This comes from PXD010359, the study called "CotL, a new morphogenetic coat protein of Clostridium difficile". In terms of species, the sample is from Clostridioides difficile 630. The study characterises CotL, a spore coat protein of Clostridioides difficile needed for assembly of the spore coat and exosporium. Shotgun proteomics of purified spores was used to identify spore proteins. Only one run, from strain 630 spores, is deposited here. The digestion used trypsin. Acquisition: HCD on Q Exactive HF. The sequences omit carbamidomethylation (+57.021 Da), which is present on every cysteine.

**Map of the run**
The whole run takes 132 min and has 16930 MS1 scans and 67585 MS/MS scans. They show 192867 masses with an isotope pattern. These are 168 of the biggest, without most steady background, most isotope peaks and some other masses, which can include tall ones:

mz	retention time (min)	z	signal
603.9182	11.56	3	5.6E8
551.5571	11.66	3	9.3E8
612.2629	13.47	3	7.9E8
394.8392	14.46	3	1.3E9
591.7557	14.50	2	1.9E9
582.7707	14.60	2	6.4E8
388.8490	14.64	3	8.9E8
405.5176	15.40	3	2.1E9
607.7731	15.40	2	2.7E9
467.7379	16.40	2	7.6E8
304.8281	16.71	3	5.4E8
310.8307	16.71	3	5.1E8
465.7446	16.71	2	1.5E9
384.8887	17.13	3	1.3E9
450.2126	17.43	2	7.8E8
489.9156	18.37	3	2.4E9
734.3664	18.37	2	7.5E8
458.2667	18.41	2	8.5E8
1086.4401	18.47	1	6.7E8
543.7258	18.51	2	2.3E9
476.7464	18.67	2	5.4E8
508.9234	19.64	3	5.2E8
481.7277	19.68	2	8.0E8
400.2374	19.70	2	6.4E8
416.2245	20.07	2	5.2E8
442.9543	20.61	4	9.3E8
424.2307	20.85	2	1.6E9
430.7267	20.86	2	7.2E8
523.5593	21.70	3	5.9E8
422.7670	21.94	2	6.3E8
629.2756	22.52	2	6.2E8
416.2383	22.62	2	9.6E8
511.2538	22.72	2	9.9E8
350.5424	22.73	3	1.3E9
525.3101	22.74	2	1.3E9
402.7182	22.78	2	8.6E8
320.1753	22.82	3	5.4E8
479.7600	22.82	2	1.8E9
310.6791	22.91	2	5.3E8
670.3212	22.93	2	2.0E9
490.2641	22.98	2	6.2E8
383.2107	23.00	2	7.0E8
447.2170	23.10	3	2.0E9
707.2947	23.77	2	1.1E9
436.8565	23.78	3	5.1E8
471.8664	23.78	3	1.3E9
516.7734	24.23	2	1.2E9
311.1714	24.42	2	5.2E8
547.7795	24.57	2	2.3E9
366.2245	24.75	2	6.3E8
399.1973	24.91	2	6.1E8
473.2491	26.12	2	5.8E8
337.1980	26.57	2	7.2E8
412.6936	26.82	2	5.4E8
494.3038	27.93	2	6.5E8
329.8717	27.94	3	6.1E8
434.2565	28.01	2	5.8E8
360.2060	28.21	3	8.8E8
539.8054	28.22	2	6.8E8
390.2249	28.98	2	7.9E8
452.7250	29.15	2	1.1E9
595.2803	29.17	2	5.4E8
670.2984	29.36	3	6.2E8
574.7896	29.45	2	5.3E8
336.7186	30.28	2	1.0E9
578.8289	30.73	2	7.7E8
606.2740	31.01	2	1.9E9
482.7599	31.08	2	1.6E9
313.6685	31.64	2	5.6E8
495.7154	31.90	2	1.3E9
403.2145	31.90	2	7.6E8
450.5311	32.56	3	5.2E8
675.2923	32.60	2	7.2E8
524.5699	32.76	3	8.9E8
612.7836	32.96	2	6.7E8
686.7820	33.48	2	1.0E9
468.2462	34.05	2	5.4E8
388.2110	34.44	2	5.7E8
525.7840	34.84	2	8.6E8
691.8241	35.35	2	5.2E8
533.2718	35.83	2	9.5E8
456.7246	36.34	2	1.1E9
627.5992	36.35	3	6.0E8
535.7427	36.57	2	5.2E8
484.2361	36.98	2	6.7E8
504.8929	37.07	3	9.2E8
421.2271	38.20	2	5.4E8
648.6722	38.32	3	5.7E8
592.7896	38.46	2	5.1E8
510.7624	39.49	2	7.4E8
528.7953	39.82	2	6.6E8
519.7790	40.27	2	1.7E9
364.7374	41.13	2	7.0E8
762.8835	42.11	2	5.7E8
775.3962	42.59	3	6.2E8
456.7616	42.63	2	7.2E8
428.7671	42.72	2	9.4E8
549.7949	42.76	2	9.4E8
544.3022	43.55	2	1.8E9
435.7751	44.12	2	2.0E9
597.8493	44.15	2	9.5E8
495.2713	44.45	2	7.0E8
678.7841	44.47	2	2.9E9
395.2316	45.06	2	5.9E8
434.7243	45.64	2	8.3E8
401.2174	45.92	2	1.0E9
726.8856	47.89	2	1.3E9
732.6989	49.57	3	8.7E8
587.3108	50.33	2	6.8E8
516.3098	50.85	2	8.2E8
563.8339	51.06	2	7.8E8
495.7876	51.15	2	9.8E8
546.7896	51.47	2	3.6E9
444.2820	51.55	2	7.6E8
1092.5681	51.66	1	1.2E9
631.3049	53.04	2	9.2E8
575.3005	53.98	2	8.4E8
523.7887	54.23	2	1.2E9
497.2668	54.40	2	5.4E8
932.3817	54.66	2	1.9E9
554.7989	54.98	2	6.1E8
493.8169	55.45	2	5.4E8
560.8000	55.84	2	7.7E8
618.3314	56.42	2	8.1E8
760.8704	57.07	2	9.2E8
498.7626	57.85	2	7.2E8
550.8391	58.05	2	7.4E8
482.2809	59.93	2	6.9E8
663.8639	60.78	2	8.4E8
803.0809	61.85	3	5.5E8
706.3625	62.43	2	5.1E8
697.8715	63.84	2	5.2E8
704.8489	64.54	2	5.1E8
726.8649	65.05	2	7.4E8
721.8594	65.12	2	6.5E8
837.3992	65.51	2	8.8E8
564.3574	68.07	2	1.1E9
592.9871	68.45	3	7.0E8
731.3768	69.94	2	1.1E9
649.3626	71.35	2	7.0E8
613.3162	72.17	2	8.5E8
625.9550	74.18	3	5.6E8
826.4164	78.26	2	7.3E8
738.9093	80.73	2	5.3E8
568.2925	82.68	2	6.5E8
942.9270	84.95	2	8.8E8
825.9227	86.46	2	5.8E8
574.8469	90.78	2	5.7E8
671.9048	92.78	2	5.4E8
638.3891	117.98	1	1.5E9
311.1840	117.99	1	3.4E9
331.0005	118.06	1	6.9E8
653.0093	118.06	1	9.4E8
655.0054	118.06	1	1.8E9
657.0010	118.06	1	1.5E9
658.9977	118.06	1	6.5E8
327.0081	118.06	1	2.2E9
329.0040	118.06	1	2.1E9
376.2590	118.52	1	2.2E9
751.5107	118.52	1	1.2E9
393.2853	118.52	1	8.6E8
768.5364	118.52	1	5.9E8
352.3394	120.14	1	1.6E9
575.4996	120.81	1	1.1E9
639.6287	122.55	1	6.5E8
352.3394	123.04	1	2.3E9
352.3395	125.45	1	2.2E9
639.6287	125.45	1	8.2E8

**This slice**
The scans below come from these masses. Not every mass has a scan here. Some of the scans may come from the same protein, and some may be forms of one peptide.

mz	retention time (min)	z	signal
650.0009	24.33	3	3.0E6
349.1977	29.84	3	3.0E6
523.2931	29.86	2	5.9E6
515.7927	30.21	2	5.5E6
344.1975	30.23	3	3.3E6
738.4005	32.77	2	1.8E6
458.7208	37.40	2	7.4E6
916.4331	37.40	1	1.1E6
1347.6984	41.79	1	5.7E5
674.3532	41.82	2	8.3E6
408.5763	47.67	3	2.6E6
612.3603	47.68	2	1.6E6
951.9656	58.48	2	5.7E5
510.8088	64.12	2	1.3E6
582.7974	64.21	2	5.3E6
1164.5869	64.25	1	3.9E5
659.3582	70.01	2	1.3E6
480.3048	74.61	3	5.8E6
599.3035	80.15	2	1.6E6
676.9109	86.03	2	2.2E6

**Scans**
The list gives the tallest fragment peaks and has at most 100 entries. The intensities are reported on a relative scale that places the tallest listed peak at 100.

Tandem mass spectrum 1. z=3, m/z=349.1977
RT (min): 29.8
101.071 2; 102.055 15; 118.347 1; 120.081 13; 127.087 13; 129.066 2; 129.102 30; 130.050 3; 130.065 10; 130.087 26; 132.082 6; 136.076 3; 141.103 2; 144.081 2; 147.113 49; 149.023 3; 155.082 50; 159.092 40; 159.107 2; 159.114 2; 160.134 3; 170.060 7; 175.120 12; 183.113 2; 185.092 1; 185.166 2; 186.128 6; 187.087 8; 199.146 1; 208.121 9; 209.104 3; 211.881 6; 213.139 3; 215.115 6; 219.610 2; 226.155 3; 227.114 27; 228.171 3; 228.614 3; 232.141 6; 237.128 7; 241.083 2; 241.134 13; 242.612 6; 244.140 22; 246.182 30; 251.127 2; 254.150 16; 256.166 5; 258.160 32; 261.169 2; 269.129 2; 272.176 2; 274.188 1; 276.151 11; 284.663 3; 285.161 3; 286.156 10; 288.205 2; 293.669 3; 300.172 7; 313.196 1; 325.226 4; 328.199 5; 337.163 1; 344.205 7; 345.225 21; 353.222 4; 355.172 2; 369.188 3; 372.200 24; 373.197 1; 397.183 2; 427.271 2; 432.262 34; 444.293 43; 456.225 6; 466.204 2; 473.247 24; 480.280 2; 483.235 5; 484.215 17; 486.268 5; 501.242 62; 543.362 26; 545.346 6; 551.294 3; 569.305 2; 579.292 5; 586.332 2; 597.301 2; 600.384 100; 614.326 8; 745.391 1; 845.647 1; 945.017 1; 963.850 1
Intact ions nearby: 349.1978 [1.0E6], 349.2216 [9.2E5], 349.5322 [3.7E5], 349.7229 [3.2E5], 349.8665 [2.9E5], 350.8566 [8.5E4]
Peak identities:
* 147.113 = y1+ +K
* 246.182 = y2+ +V
* 432.262 = y3+ +W
* 545.346 = y4+ +L
* 244.140 = b2+ +SR
* 372.200 = b3+ +Q
* 501.242 = b4+ +E
* 251.127 = b4++
* 614.326 = b5+ +L
* 129.102 = y1-H2O+
* 130.087 = y1-NH3+
* 228.171 = y2-H2O+
* 208.121 = y3-NH3++
* 227.114 = b2-NH3+
* 355.172 = b3-NH3+
* 483.235 = b4-H2O+
* 484.215 = b4-NH3+
* 242.612 = b4-NH3++
* 597.301 = b5-NH3+
* 344.205 = a3+
* 473.247 = a4+
* 586.332 = a5+
* 101.071 = Q immonium
* 102.055 = E immonium
* 159.092 = W immonium
Putative peptide: SRQELWVK (0.99)
Source protein: Histidine biosynthesis bifunctional protein HisIE (hisI, Q18C73)

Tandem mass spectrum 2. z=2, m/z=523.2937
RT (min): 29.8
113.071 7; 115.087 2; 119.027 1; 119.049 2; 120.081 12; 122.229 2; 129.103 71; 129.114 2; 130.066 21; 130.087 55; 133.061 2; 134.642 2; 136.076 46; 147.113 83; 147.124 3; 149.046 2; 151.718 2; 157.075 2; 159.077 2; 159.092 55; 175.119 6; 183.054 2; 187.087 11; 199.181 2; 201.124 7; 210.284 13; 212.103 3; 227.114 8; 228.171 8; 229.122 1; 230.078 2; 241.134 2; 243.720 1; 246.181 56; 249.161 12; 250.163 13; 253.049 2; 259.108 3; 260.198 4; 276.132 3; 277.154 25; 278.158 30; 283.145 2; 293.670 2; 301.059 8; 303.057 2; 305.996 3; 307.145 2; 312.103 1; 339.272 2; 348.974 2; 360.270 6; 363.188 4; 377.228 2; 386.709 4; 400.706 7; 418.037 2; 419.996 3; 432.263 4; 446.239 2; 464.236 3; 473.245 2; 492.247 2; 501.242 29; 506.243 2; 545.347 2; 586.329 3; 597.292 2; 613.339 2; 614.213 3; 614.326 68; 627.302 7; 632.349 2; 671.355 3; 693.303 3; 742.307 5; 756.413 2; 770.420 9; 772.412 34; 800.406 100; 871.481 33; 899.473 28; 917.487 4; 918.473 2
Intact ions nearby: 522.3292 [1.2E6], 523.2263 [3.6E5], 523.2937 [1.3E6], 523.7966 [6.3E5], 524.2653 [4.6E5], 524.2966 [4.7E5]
Same neutral mass as scan 1, in a different charge state and at about the same time. Shared peaks include that scan's b4+, b5+, y1+, y2+, y3+ and y4+.
Peak identities:
* 147.113 = y1+ +K
* 246.181 = y2+ +V
* 432.263 = y3+ +W
* 545.347 = y4+ +L
* 501.242 = b4+
* 614.326 = b5+ +L
* 800.406 = b6+ +W
* 400.706 = b6++
* 899.473 = b7+ +V
* 129.103 = y1-H2O+
* 130.087 = y1-NH3+
* 228.171 = y2-H2O+
* 227.114 = b2-NH3+
* 473.245 = a4+
* 586.329 = a5+
* 772.412 = a6+
* 871.481 = a7+
* 129.114 = R immonium
* 159.092 = W immonium
Putative peptide: SRQELWVK (0.85)
Source protein: Histidine biosynthesis bifunctional protein HisIE (hisI, Q18C73)

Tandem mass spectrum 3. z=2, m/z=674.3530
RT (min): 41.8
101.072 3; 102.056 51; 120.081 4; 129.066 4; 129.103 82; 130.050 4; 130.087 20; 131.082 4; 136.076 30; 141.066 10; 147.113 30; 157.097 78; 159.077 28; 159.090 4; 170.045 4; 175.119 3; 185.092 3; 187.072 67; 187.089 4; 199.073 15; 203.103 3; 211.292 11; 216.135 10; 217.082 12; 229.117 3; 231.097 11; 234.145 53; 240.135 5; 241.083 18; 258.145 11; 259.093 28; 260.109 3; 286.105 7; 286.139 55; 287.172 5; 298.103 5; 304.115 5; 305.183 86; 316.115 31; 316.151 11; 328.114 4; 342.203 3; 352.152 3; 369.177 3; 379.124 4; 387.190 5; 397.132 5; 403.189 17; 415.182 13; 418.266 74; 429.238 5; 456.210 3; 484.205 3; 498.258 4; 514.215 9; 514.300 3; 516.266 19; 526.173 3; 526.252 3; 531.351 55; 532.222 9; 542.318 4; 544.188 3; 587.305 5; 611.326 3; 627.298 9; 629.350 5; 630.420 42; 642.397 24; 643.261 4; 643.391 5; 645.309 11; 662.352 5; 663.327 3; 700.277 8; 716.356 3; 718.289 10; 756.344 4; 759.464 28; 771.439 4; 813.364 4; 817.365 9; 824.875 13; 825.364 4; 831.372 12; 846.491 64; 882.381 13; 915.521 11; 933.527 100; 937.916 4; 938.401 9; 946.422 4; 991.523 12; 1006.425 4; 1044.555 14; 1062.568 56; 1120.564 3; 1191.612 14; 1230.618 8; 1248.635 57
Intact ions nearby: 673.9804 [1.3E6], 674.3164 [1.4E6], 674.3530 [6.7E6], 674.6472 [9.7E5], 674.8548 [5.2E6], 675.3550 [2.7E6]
Peak identities:
* 147.113 = y1+ +K
* 234.145 = y2+ +S
* 305.183 = y3+ +A
* 418.266 = y4+ +I
* 531.351 = y5+ +I
* 630.420 = y6+ +V
* 759.464 = y7+ +E
* 846.491 = y8+ +S
* 933.527 = y9+ +S
* 1062.568 = y10+ +E
* 1191.612 = y11+ +E
* 1248.635 = y12+ +G
* 157.097 = b2+ +VG
* 286.139 = b3+ +E
* 415.182 = b4+ +E
* 718.289 = b7+ +SSE
* 817.365 = b8+ +V
* 130.087 = y1-NH3+
* 216.135 = y2-H2O+
* 287.172 = y3-H2O+
* 915.521 = y9-H2O+
* 1044.555 = y10-H2O+
* 587.305 = y11-H2O++
* 1230.618 = y12-H2O+
* 484.205 = b5-H2O+
* 700.277 = b7-H2O+
* 129.103 = a2+
* 258.145 = a3+
* 387.190 = a4+
* 131.082 = int(AS-CO)
* 141.066 = int(AS-H2O)
* 159.077 = int(AS)
* 187.072 = int(GE)
* 199.073 = int(ES-H2O)
* 217.082 = int(ES)
* 229.117 = int(EV)
* 231.097 = int(EE-CO)
* 241.083 = int(EE-H2O)
* 259.093 = int(EE)
* 286.105 = int(ESS-H2O)
* 298.103 = int(GEE-H2O)
* 304.115 = int(ESS)
* 316.115 = int(GEE)
* 316.151 = int(SEV)
* 342.203 = int(EVI)
* 429.238 = int(SEVI)
* 102.056 = E immonium
Putative peptide: VGEESSEVIIASK (0.99)
Source protein: Histidine biosynthesis bifunctional protein HisIE (hisI, Q18C73)

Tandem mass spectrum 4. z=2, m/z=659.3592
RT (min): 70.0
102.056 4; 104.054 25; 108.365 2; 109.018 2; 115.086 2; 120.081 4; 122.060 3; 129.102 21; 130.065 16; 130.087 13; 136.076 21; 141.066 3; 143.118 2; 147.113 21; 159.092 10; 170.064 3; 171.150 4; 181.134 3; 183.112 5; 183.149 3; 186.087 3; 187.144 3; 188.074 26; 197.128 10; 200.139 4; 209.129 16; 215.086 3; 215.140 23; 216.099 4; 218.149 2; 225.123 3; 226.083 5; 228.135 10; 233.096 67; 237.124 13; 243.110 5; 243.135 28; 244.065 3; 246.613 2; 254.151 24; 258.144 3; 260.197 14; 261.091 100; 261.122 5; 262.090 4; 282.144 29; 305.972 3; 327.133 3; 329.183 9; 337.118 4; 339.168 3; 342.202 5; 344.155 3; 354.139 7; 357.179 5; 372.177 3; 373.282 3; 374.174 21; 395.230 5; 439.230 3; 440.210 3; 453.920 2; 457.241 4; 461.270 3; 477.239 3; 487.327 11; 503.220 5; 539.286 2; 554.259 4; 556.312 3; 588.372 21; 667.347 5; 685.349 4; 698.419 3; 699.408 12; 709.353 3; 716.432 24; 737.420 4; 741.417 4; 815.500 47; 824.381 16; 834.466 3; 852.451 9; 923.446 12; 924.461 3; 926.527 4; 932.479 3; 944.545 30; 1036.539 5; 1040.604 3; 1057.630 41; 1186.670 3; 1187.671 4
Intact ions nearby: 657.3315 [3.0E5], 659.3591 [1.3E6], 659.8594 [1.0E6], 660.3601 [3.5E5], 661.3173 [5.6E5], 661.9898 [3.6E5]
Peak identities:
* 147.113 = y1+ +K
* 260.197 = y2+ +L
* 373.282 = y3+ +I
* 487.327 = y4+ +N
* 588.372 = y5+ +T
* 716.432 = y6+ +Q
* 815.500 = y7+ +V
* 944.545 = y8+ +E
* 1057.630 = y9+ +L
* 1186.670 = y10+ +E
* 261.091 = b2+ +ME
* 374.174 = b3+ +L
* 503.220 = b4+ +E
* 129.102 = y1-H2O+
* 130.087 = y1-NH3+
* 698.419 = y6-H2O+
* 699.408 = y6-NH3+
* 926.527 = y8-H2O+
* 1040.604 = y9-NH3+
* 233.096 = a2+
* 200.139 = int(VQ-CO)
* 215.140 = int(EL-CO)
* 216.099 = int(TN)
* 225.123 = int(EL-H2O)
* 228.135 = int(VQ)
* 243.135 = int(EL)
* 329.183 = int(VQT)
* 339.168 = int(EVQ-H2O)
* 342.202 = int(LEV)
* 344.155 = int(QTN)
* 357.179 = int(EVQ)
* 372.177 = int(ELE)
* 457.241 = int(QTNI)
* 102.056 = E immonium
* 104.054 = M immonium
* 1187.671 = y10+ M+1
Putative peptide: MELEVQTNILK (0.99)
Source protein: Histidine biosynthesis bifunctional protein HisIE (hisI, Q18C73)

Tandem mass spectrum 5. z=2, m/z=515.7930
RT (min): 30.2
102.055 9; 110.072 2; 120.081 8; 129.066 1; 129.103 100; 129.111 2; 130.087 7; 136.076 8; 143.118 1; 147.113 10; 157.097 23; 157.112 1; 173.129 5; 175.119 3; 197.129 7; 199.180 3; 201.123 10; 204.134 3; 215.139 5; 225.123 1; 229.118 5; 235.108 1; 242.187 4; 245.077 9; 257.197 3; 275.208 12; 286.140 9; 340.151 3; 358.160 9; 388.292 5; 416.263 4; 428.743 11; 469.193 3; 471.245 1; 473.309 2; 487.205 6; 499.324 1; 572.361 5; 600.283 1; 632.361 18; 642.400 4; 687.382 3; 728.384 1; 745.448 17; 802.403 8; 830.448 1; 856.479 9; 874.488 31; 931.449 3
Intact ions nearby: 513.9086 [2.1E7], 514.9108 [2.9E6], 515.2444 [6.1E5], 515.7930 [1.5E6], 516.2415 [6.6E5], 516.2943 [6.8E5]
Peak identities:
* 147.113 = y1+ +K
* 275.208 = y2+ +K
* 388.292 = y3+ +I
* 632.361 = y5+ +DE
* 745.448 = y6+ +I
* 874.488 = y7+ +E
* 157.097 = b2+ +GV
* 286.140 = b3+ +E
* 130.087 = y1-NH3+
* 257.197 = y2-H2O+
* 499.324 = y4-H2O+
* 856.479 = y7-H2O+
* 428.743 = y7-H2O++
* 129.103 = a2+
* 201.123 = int(VE-CO)
* 229.118 = int(VE)
* 242.187 = int(IK)
* 245.077 = int(DE)
* 340.151 = int(EID-H2O)
* 358.160 = int(EID)
* 471.245 = int(IDEI)
* 487.205 = int(EIDE)
* 102.055 = E immonium
Putative peptide: GVEIDEIKK (0.99)
Source protein: Histidine biosynthesis bifunctional protein HisIE (hisI, Q18C73)

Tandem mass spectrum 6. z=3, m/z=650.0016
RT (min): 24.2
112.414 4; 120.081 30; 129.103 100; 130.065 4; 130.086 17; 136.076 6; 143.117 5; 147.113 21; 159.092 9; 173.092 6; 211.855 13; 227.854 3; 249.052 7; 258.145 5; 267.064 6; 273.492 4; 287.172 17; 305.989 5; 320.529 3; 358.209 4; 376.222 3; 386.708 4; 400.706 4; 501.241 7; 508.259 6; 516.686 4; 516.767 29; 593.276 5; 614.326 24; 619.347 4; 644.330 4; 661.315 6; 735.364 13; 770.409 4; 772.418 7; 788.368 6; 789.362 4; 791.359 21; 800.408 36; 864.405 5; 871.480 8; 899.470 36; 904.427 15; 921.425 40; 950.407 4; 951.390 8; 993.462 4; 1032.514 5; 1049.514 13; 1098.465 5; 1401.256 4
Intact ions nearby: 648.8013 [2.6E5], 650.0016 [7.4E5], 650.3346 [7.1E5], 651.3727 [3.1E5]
Relative to scan 2, this peptide measures about 902.41 Da heavier. Shared peaks include that scan's b4+, b5+, b6+, b6++, b7+ and y1+.
Peak identities:
* 147.113 = y1+ +K
* 376.222 = y3+ +TQ
* 735.364 = y7+
* 864.405 = y8+ +E
* 921.425 = y9+ +G
* 1049.514 = y10+ +K
* 501.241 = b4+
* 614.326 = b5+ +L
* 800.408 = b6+ +W
* 400.706 = b6++
* 899.470 = b7+ +V
* 129.103 = y1-H2O+
* 130.086 = y1-NH3+
* 258.145 = y2-NH3+
* 358.209 = y3-H2O+
* 871.480 = a7+
* 644.330 = prec-NH3+++
* 159.092 = W immonium
Putative peptide: SRQELWVKGETSGNTQK (0.99)
Source protein: Histidine biosynthesis bifunctional protein HisIE (hisI, Q18C73)

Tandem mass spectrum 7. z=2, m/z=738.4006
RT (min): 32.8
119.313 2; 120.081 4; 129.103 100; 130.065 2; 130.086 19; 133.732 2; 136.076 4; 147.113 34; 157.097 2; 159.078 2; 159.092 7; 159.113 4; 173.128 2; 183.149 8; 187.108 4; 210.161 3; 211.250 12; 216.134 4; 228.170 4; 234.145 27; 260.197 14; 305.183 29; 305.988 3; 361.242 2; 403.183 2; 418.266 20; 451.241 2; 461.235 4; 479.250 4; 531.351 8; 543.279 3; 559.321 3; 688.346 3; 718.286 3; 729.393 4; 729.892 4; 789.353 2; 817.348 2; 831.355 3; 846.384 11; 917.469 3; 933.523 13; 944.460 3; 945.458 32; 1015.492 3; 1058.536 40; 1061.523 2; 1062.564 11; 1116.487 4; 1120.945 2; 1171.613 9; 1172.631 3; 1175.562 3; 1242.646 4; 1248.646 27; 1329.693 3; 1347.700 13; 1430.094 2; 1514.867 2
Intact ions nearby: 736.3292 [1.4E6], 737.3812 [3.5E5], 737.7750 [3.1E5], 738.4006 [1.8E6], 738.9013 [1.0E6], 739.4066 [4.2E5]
Relative to scan 3, this peptide measures about 128.10 Da heavier. Recurring here: scan 3's y1+, y2+, y3+, y4+, y5+, y9+, y10+ and y12+. Shifted by that mass: scan 3's b4+ to 543.279 (b5+ here), b7+ to 846.384 (b8+ here), b8+ to 945.458 (b9+ here).
Peak identities:
* 147.113 = y1+ +K
* 234.145 = y2+ +S
* 305.183 = y3+ +A
* 418.266 = y4+ +I
* 531.351 = y5+ +I
* 933.523 = y9+
* 1062.564 = y10+ +E
* 1248.646 = y12+ +GE
* 1347.700 = y13+ +V
* 228.170 = b2+ +KV
* 543.279 = b5+ +GEE
* 846.384 = b8+ +SSE
* 945.458 = b9+ +V
* 1058.536 = b10+ +I
* 1171.613 = b11+ +I
* 1242.646 = b12+ +A
* 1329.693 = b13+ +S
* 129.103 = y1-H2O+
* 130.086 = y1-NH3+
* 216.134 = y2-H2O+
* 210.161 = b2-H2O+
* 729.393 = prec-H2O++
* 729.892 = prec-NH3++
* 157.097 = int(VG)
* 159.078 = int(AS)
* 403.183 = int(SSEV)
Putative peptide: KVGEESSEVIIASK (0.99)
Source protein: Histidine biosynthesis bifunctional protein HisIE (hisI, Q18C73)

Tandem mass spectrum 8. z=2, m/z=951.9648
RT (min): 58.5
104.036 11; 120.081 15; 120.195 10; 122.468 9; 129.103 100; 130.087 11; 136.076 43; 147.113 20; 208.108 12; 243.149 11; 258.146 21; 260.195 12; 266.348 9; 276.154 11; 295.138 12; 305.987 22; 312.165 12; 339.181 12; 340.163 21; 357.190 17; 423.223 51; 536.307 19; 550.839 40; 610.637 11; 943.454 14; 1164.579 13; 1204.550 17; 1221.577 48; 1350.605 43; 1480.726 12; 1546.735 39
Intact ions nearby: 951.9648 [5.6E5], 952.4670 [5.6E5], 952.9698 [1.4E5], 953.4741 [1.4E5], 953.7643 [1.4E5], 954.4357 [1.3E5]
Peak identities:
* 147.113 = y1+ +K
* 276.154 = y2+ +E
* 423.223 = y3+ +F
* 536.307 = y4+ +L
* 1164.579 = y9+
* 1221.577 = y10+ +G
* 1350.605 = y11+ +E
* 1546.735 = y13+ +PV
* 243.149 = b2+ +KN
* 357.190 = b3+ +N
* 1204.550 = b11+
* 1480.726 = b13+ +YL
* 129.103 = y1-H2O+
* 130.087 = y1-NH3+
* 258.146 = y2-H2O+
* 339.181 = b3-H2O+
* 340.163 = b3-NH3+
* 943.454 = prec-NH3++
* 120.081 = F immonium
* 136.076 = Y immonium
Putative peptide: KNNPVEGSYTNYLFEK (0.99)
Source protein: Histidine biosynthesis bifunctional protein HisIE (hisI, Q18C73)

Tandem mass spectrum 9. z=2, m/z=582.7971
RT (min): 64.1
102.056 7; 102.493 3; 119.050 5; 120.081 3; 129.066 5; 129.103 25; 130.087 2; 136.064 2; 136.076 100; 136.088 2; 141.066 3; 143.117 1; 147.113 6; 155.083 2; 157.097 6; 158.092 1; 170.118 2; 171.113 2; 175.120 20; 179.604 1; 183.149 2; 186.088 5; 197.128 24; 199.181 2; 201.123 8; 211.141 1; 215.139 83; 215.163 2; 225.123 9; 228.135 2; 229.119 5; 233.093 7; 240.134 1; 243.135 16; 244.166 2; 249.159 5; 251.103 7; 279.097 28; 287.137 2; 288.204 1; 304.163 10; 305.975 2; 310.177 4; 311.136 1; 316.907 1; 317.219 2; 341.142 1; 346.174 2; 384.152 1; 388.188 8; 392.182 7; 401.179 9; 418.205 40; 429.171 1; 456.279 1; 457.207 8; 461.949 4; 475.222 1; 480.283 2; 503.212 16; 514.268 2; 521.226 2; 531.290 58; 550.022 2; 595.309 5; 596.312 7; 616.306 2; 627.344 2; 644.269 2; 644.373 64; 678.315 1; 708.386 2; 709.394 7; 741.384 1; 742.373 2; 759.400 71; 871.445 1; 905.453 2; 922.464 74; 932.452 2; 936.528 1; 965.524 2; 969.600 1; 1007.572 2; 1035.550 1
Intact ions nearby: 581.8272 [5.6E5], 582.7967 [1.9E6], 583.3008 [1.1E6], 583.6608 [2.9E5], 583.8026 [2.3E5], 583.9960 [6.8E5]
Peak identities:
* 175.120 = y1+ +R
* 304.163 = y2+ +E
* 418.205 = y3+ +N
* 531.290 = y4+ +I
* 644.373 = y5+ +L
* 759.400 = y6+ +D
* 922.464 = y7+ +Y
* 1035.550 = y8+ +L
* 243.135 = b2+ +EL
* 521.226 = b4+ +YD
* 158.092 = y1-NH3+
* 287.137 = y2-NH3+
* 401.179 = y3-NH3+
* 514.268 = y4-NH3+
* 627.344 = y5-NH3+
* 741.384 = y6-H2O+
* 742.373 = y6-NH3+
* 225.123 = b2-H2O+
* 388.188 = b3-H2O+
* 503.212 = b4-H2O+
* 102.056 = a1+
* 215.139 = a2+
* 201.123 = int(DL-CO)
* 228.135 = int(IN)
* 229.119 = int(DL)
* 251.103 = int(YD-CO)
* 279.097 = int(YD)
* 392.182 = int(LYD)
* 136.076 = Y immonium
Putative peptide: ELYDLINER (0.99)
Source protein: Histidine biosynthesis bifunctional protein HisIE (hisI, Q18C73)

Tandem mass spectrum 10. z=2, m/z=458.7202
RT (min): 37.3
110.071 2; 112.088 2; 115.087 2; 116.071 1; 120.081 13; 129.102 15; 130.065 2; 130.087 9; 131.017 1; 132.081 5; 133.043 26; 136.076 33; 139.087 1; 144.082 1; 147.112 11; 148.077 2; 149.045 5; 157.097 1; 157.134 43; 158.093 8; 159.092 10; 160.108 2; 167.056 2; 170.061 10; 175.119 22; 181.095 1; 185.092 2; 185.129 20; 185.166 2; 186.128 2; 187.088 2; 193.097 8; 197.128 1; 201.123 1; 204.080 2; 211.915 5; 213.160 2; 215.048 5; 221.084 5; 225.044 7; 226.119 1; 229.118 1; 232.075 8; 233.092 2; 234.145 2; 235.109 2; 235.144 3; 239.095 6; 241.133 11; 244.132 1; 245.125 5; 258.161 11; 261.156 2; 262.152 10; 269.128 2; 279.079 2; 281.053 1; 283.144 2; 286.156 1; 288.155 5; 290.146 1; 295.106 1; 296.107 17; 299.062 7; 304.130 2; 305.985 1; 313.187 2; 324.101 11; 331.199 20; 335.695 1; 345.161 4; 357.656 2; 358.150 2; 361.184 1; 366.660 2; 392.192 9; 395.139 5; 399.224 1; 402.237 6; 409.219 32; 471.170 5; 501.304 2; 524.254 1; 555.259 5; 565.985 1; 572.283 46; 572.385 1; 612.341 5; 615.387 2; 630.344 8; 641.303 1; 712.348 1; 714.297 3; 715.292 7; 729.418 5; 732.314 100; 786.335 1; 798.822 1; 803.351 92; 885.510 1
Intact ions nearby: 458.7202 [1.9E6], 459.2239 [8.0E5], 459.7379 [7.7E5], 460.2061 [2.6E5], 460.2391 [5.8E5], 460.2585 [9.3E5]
Peak identities:
* 175.119 = y1+ +R
* 262.152 = y2+ +S
* 409.219 = y3+ +F
* 572.283 = y4+ +Y
* 732.314 = y5+ +C
* 366.660 = y5++
* 803.351 = y6+ +A
* 185.129 = b2+ +IA
* 345.161 = b3+ +C
* 158.093 = y1-NH3+
* 245.125 = y2-NH3+
* 392.192 = y3-NH3+
* 555.259 = y4-NH3+
* 714.297 = y5-H2O+
* 715.292 = y5-NH3+
* 357.656 = y5-H2O++
* 358.150 = y5-NH3++
* 157.134 = a2+
* 204.080 = int(AC-CO)
* 232.075 = int(AC)
* 235.109 = int(FS)
* 296.107 = int(CY-CO)
* 324.101 = int(CY)
* 395.139 = int(ACY)
* 471.170 = int(CYF)
* 112.088 = R-NH3 immonium
* 120.081 = F immonium
* 133.043 = C(cam) immonium
* 136.076 = Y immonium
Putative peptide: IACYFSR (0.99)
Source protein: Histidine biosynthesis bifunctional protein HisIE (hisI, Q18C73)

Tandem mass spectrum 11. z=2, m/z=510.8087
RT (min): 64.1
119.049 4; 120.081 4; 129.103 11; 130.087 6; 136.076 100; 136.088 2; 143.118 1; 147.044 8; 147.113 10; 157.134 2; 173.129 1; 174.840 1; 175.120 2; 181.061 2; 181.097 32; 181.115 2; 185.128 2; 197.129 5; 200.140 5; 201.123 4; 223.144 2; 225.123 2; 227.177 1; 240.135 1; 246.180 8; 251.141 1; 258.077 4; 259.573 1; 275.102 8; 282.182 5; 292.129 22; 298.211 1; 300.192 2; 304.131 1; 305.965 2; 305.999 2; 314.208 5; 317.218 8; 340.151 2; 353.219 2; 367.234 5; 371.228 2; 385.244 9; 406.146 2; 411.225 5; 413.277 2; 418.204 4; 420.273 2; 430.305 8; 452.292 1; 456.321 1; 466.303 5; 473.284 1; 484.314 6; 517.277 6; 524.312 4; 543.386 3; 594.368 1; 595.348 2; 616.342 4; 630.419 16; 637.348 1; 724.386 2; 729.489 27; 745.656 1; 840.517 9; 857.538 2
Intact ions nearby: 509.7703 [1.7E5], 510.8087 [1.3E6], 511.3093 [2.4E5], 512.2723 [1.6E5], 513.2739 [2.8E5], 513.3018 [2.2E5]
Peak identities:
* 147.113 = y1+ +K
* 246.180 = y2+ +V
* 317.218 = y3+ +A
* 430.305 = y4+ +L
* 543.386 = y5+ +L
* 630.419 = y6+ +S
* 729.489 = y7+ +V
* 857.538 = y8+ +Q
* 292.129 = b2+ +YQ
* 129.103 = y1-H2O+
* 130.087 = y1-NH3+
* 300.192 = y3-NH3+
* 413.277 = y4-NH3+
* 840.517 = y8-NH3+
* 420.273 = y8-H2O++
* 275.102 = b2-NH3+
* 157.134 = int(LA-CO)
* 173.129 = int(SL-CO)
* 185.128 = int(LA)
* 201.123 = int(SL)
* 227.177 = int(LL)
* 298.211 = int(LLA)
* 314.208 = int(SLL)
* 385.244 = int(SLLA)
* 136.076 = Y immonium
Putative peptide: YQVSLLAVK (0.99)
Source protein: Enzyme, glyoxalase family (CD630_06710, Q189L7)

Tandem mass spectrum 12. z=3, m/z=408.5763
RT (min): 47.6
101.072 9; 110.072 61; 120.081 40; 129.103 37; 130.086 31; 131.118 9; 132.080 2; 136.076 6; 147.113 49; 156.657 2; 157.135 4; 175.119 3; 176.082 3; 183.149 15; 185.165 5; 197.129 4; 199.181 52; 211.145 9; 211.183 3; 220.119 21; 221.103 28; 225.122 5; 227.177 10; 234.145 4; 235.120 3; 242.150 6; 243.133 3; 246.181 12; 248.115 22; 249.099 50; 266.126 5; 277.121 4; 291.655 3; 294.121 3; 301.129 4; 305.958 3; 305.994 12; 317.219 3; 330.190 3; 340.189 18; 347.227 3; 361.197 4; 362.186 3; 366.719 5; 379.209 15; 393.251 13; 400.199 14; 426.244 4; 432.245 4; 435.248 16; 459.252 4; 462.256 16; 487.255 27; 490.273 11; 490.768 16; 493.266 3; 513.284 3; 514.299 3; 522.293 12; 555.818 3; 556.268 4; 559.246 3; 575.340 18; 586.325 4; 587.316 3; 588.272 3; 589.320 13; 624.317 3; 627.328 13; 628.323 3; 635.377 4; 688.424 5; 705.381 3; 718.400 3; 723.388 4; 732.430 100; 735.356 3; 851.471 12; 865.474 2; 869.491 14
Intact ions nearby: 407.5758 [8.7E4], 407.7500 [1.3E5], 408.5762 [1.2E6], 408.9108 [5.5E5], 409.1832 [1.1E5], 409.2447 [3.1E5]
Peak identities:
* 147.113 = y1+ +K
* 246.181 = y2+ +V
* 393.251 = y3+ +F
* 197.129 = y3++
* 522.293 = y4+ +E
* 635.377 = y5+ +I
* 732.430 = y6+ +P
* 366.719 = y6++
* 869.491 = y7+ +H
* 435.248 = y7++
* 555.818 = y9++ +IQ
* 227.177 = b2+ +II
* 129.103 = y1-H2O+
* 130.086 = y1-NH3+
* 851.471 = y7-H2O+
* 426.244 = y7-H2O++
* 490.273 = y8-H2O++
* 490.768 = y8-NH3++
* 199.181 = a2+
* 183.149 = int(PI-CO)
* 211.145 = int(PI)
* 225.122 = int(IE-H2O)
* 235.120 = int(HP)
* 242.150 = int(IQ)
* 243.133 = int(IE)
* 266.126 = int(QH)
* 277.121 = int(EF)
* 340.189 = int(PIE)
* 379.209 = int(IQH)
* 487.255 = int(PIEF)
* 586.325 = int(PIEFV)
* 101.072 = Q immonium
* 110.072 = H immonium
* 120.081 = F immonium
Putative peptide: IIQHPIEFVK (0.99)
Source protein: Enzyme, glyoxalase family (CD630_06710, Q189L7)

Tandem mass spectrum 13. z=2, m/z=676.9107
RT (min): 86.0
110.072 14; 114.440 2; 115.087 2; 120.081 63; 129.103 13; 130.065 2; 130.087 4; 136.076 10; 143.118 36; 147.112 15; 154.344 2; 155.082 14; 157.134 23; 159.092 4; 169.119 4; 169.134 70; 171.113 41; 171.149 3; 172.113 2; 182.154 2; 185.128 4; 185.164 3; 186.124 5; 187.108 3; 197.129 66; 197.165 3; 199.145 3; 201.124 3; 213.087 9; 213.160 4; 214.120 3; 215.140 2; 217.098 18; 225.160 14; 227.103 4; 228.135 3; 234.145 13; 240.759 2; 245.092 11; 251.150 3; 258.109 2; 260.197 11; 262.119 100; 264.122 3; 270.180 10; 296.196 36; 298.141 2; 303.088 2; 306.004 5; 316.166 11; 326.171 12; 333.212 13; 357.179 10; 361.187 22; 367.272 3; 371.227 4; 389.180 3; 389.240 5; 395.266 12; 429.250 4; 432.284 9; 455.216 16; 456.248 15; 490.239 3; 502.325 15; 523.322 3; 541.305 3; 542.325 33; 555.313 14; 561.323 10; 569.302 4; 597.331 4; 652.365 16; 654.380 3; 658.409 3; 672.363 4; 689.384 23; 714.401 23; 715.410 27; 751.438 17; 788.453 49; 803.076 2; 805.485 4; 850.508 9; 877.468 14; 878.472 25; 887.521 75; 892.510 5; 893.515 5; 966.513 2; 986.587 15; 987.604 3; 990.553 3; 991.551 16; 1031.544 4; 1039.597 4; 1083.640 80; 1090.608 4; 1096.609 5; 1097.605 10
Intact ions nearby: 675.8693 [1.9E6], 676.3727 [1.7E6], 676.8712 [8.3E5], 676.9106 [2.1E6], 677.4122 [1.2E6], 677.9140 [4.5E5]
Peak identities:
* 147.112 = y1+ +K
* 234.145 = y2+ +S
* 333.212 = y3+ +V
* 432.284 = y4+ +V
* 561.323 = y5+ +E
* 689.384 = y6+ +Q
* 788.453 = y7+ +V
* 887.521 = y8+ +V
* 986.587 = y9+ +V
* 1083.640 = y10+ +P
* 542.325 = y10++
* 171.113 = b2+ +GL
* 270.180 = b3+ +V
* 129.103 = y1-H2O+
* 130.087 = y1-NH3+
* 672.363 = y6-NH3+
* 143.118 = a2+
* 296.196 = int(VPV)
* 357.179 = int(VQE)
* 395.266 = int(VPVV)
* 456.248 = int(VVQE)
* 523.322 = int(PVVVQ)
* 652.365 = int(PVVVQE)
Putative peptide: GLVPVVVQEVVSK (0.99)
Source protein: Histidine biosynthesis bifunctional protein HisIE (hisI, Q18C73)
Likely co-fragmented peptide: FNVIYPDIELK/2 at m/z 675.87, with y2+ 260.197, b2+ 262.119, b3+ 361.187, y3+ 389.240, y4+ 502.325, y6+ 714.401, y7+ 877.468, y8+ 990.553

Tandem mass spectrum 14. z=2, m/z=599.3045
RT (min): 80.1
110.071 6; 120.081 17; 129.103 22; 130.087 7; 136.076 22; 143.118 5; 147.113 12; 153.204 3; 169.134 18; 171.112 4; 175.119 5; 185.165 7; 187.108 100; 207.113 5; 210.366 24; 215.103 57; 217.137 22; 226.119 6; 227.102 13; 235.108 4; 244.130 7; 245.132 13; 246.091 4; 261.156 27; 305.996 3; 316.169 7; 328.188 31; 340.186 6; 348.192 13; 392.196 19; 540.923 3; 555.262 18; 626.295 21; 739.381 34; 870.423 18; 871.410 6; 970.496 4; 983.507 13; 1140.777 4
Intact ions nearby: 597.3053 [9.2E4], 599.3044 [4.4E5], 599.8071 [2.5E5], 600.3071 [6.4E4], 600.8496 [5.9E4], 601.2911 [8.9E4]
Peak identities:
* 147.113 = y1+ +K
* 261.156 = y2+ +N
* 392.196 = y3+ +M
* 555.262 = y4+ +Y
* 626.295 = y5+ +A
* 739.381 = y6+ +L
* 870.423 = y7+ +M
* 983.507 = y8+ +L
* 215.103 = b2+ +DV
* 328.188 = b3+ +L
* 129.103 = y1-H2O+
* 130.087 = y1-NH3+
* 244.130 = y2-NH3+
* 187.108 = a2+
* 207.113 = int(AY-CO)
* 217.137 = int(LM-CO)
* 235.108 = int(AY)
* 245.132 = int(LM)
* 246.091 = int(MN)
* 316.169 = int(MLA)
* 348.192 = int(LAY)
* 136.076 = Y immonium
Putative peptide: DVLMLAYMNK (0.99)
Source protein: Histidine biosynthesis bifunctional protein HisIE (hisI, Q18C73)

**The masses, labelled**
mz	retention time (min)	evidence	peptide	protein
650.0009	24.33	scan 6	SRQELWVKGETSGNTQK	hisI
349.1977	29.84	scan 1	SRQELWVK	hisI
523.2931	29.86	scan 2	SRQELWVK	hisI
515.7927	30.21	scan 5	GVEIDEIKK	hisI
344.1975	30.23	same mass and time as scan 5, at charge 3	GVEIDEIKK	hisI
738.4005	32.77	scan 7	KVGEESSEVIIASK	hisI
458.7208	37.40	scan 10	IACYFSR	hisI
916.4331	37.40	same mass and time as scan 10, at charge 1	IACYFSR	hisI
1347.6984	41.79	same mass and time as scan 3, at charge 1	VGEESSEVIIASK	hisI
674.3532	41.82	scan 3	VGEESSEVIIASK	hisI
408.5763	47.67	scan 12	IIQHPIEFVK	Enzyme, glyoxalase family (Q189L7)
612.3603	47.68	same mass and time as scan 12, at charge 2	IIQHPIEFVK	Enzyme, glyoxalase family (Q189L7)
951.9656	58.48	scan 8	KNNPVEGSYTNYLFEK	hisI
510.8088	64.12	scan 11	YQVSLLAVK	Enzyme, glyoxalase family (Q189L7)
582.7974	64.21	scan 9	ELYDLINER	hisI
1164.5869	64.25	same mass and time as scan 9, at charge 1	ELYDLINER	hisI
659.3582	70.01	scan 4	MELEVQTNILK	hisI
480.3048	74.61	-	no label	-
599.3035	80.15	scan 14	DVLMLAYMNK	hisI
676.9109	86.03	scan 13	GLVPVVVQEVVSK	hisI

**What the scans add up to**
- Scans 1, 2, 3, 4, 5, 6, 7, 8, 9, 10, 13 and 14: 11 peptides of Histidine biosynthesis bifunctional protein HisIE (hisI, Q18C73). These scans cover residues 26-48, 59-82, 125-160, 168-181 and 207-215 of its 222 residues.
- Scans 11 and 12: 2 peptides of Enzyme, glyoxalase family (CD630_06710, Q189L7). These scans cover residues 3-11 and 140-149 of its 156 residues.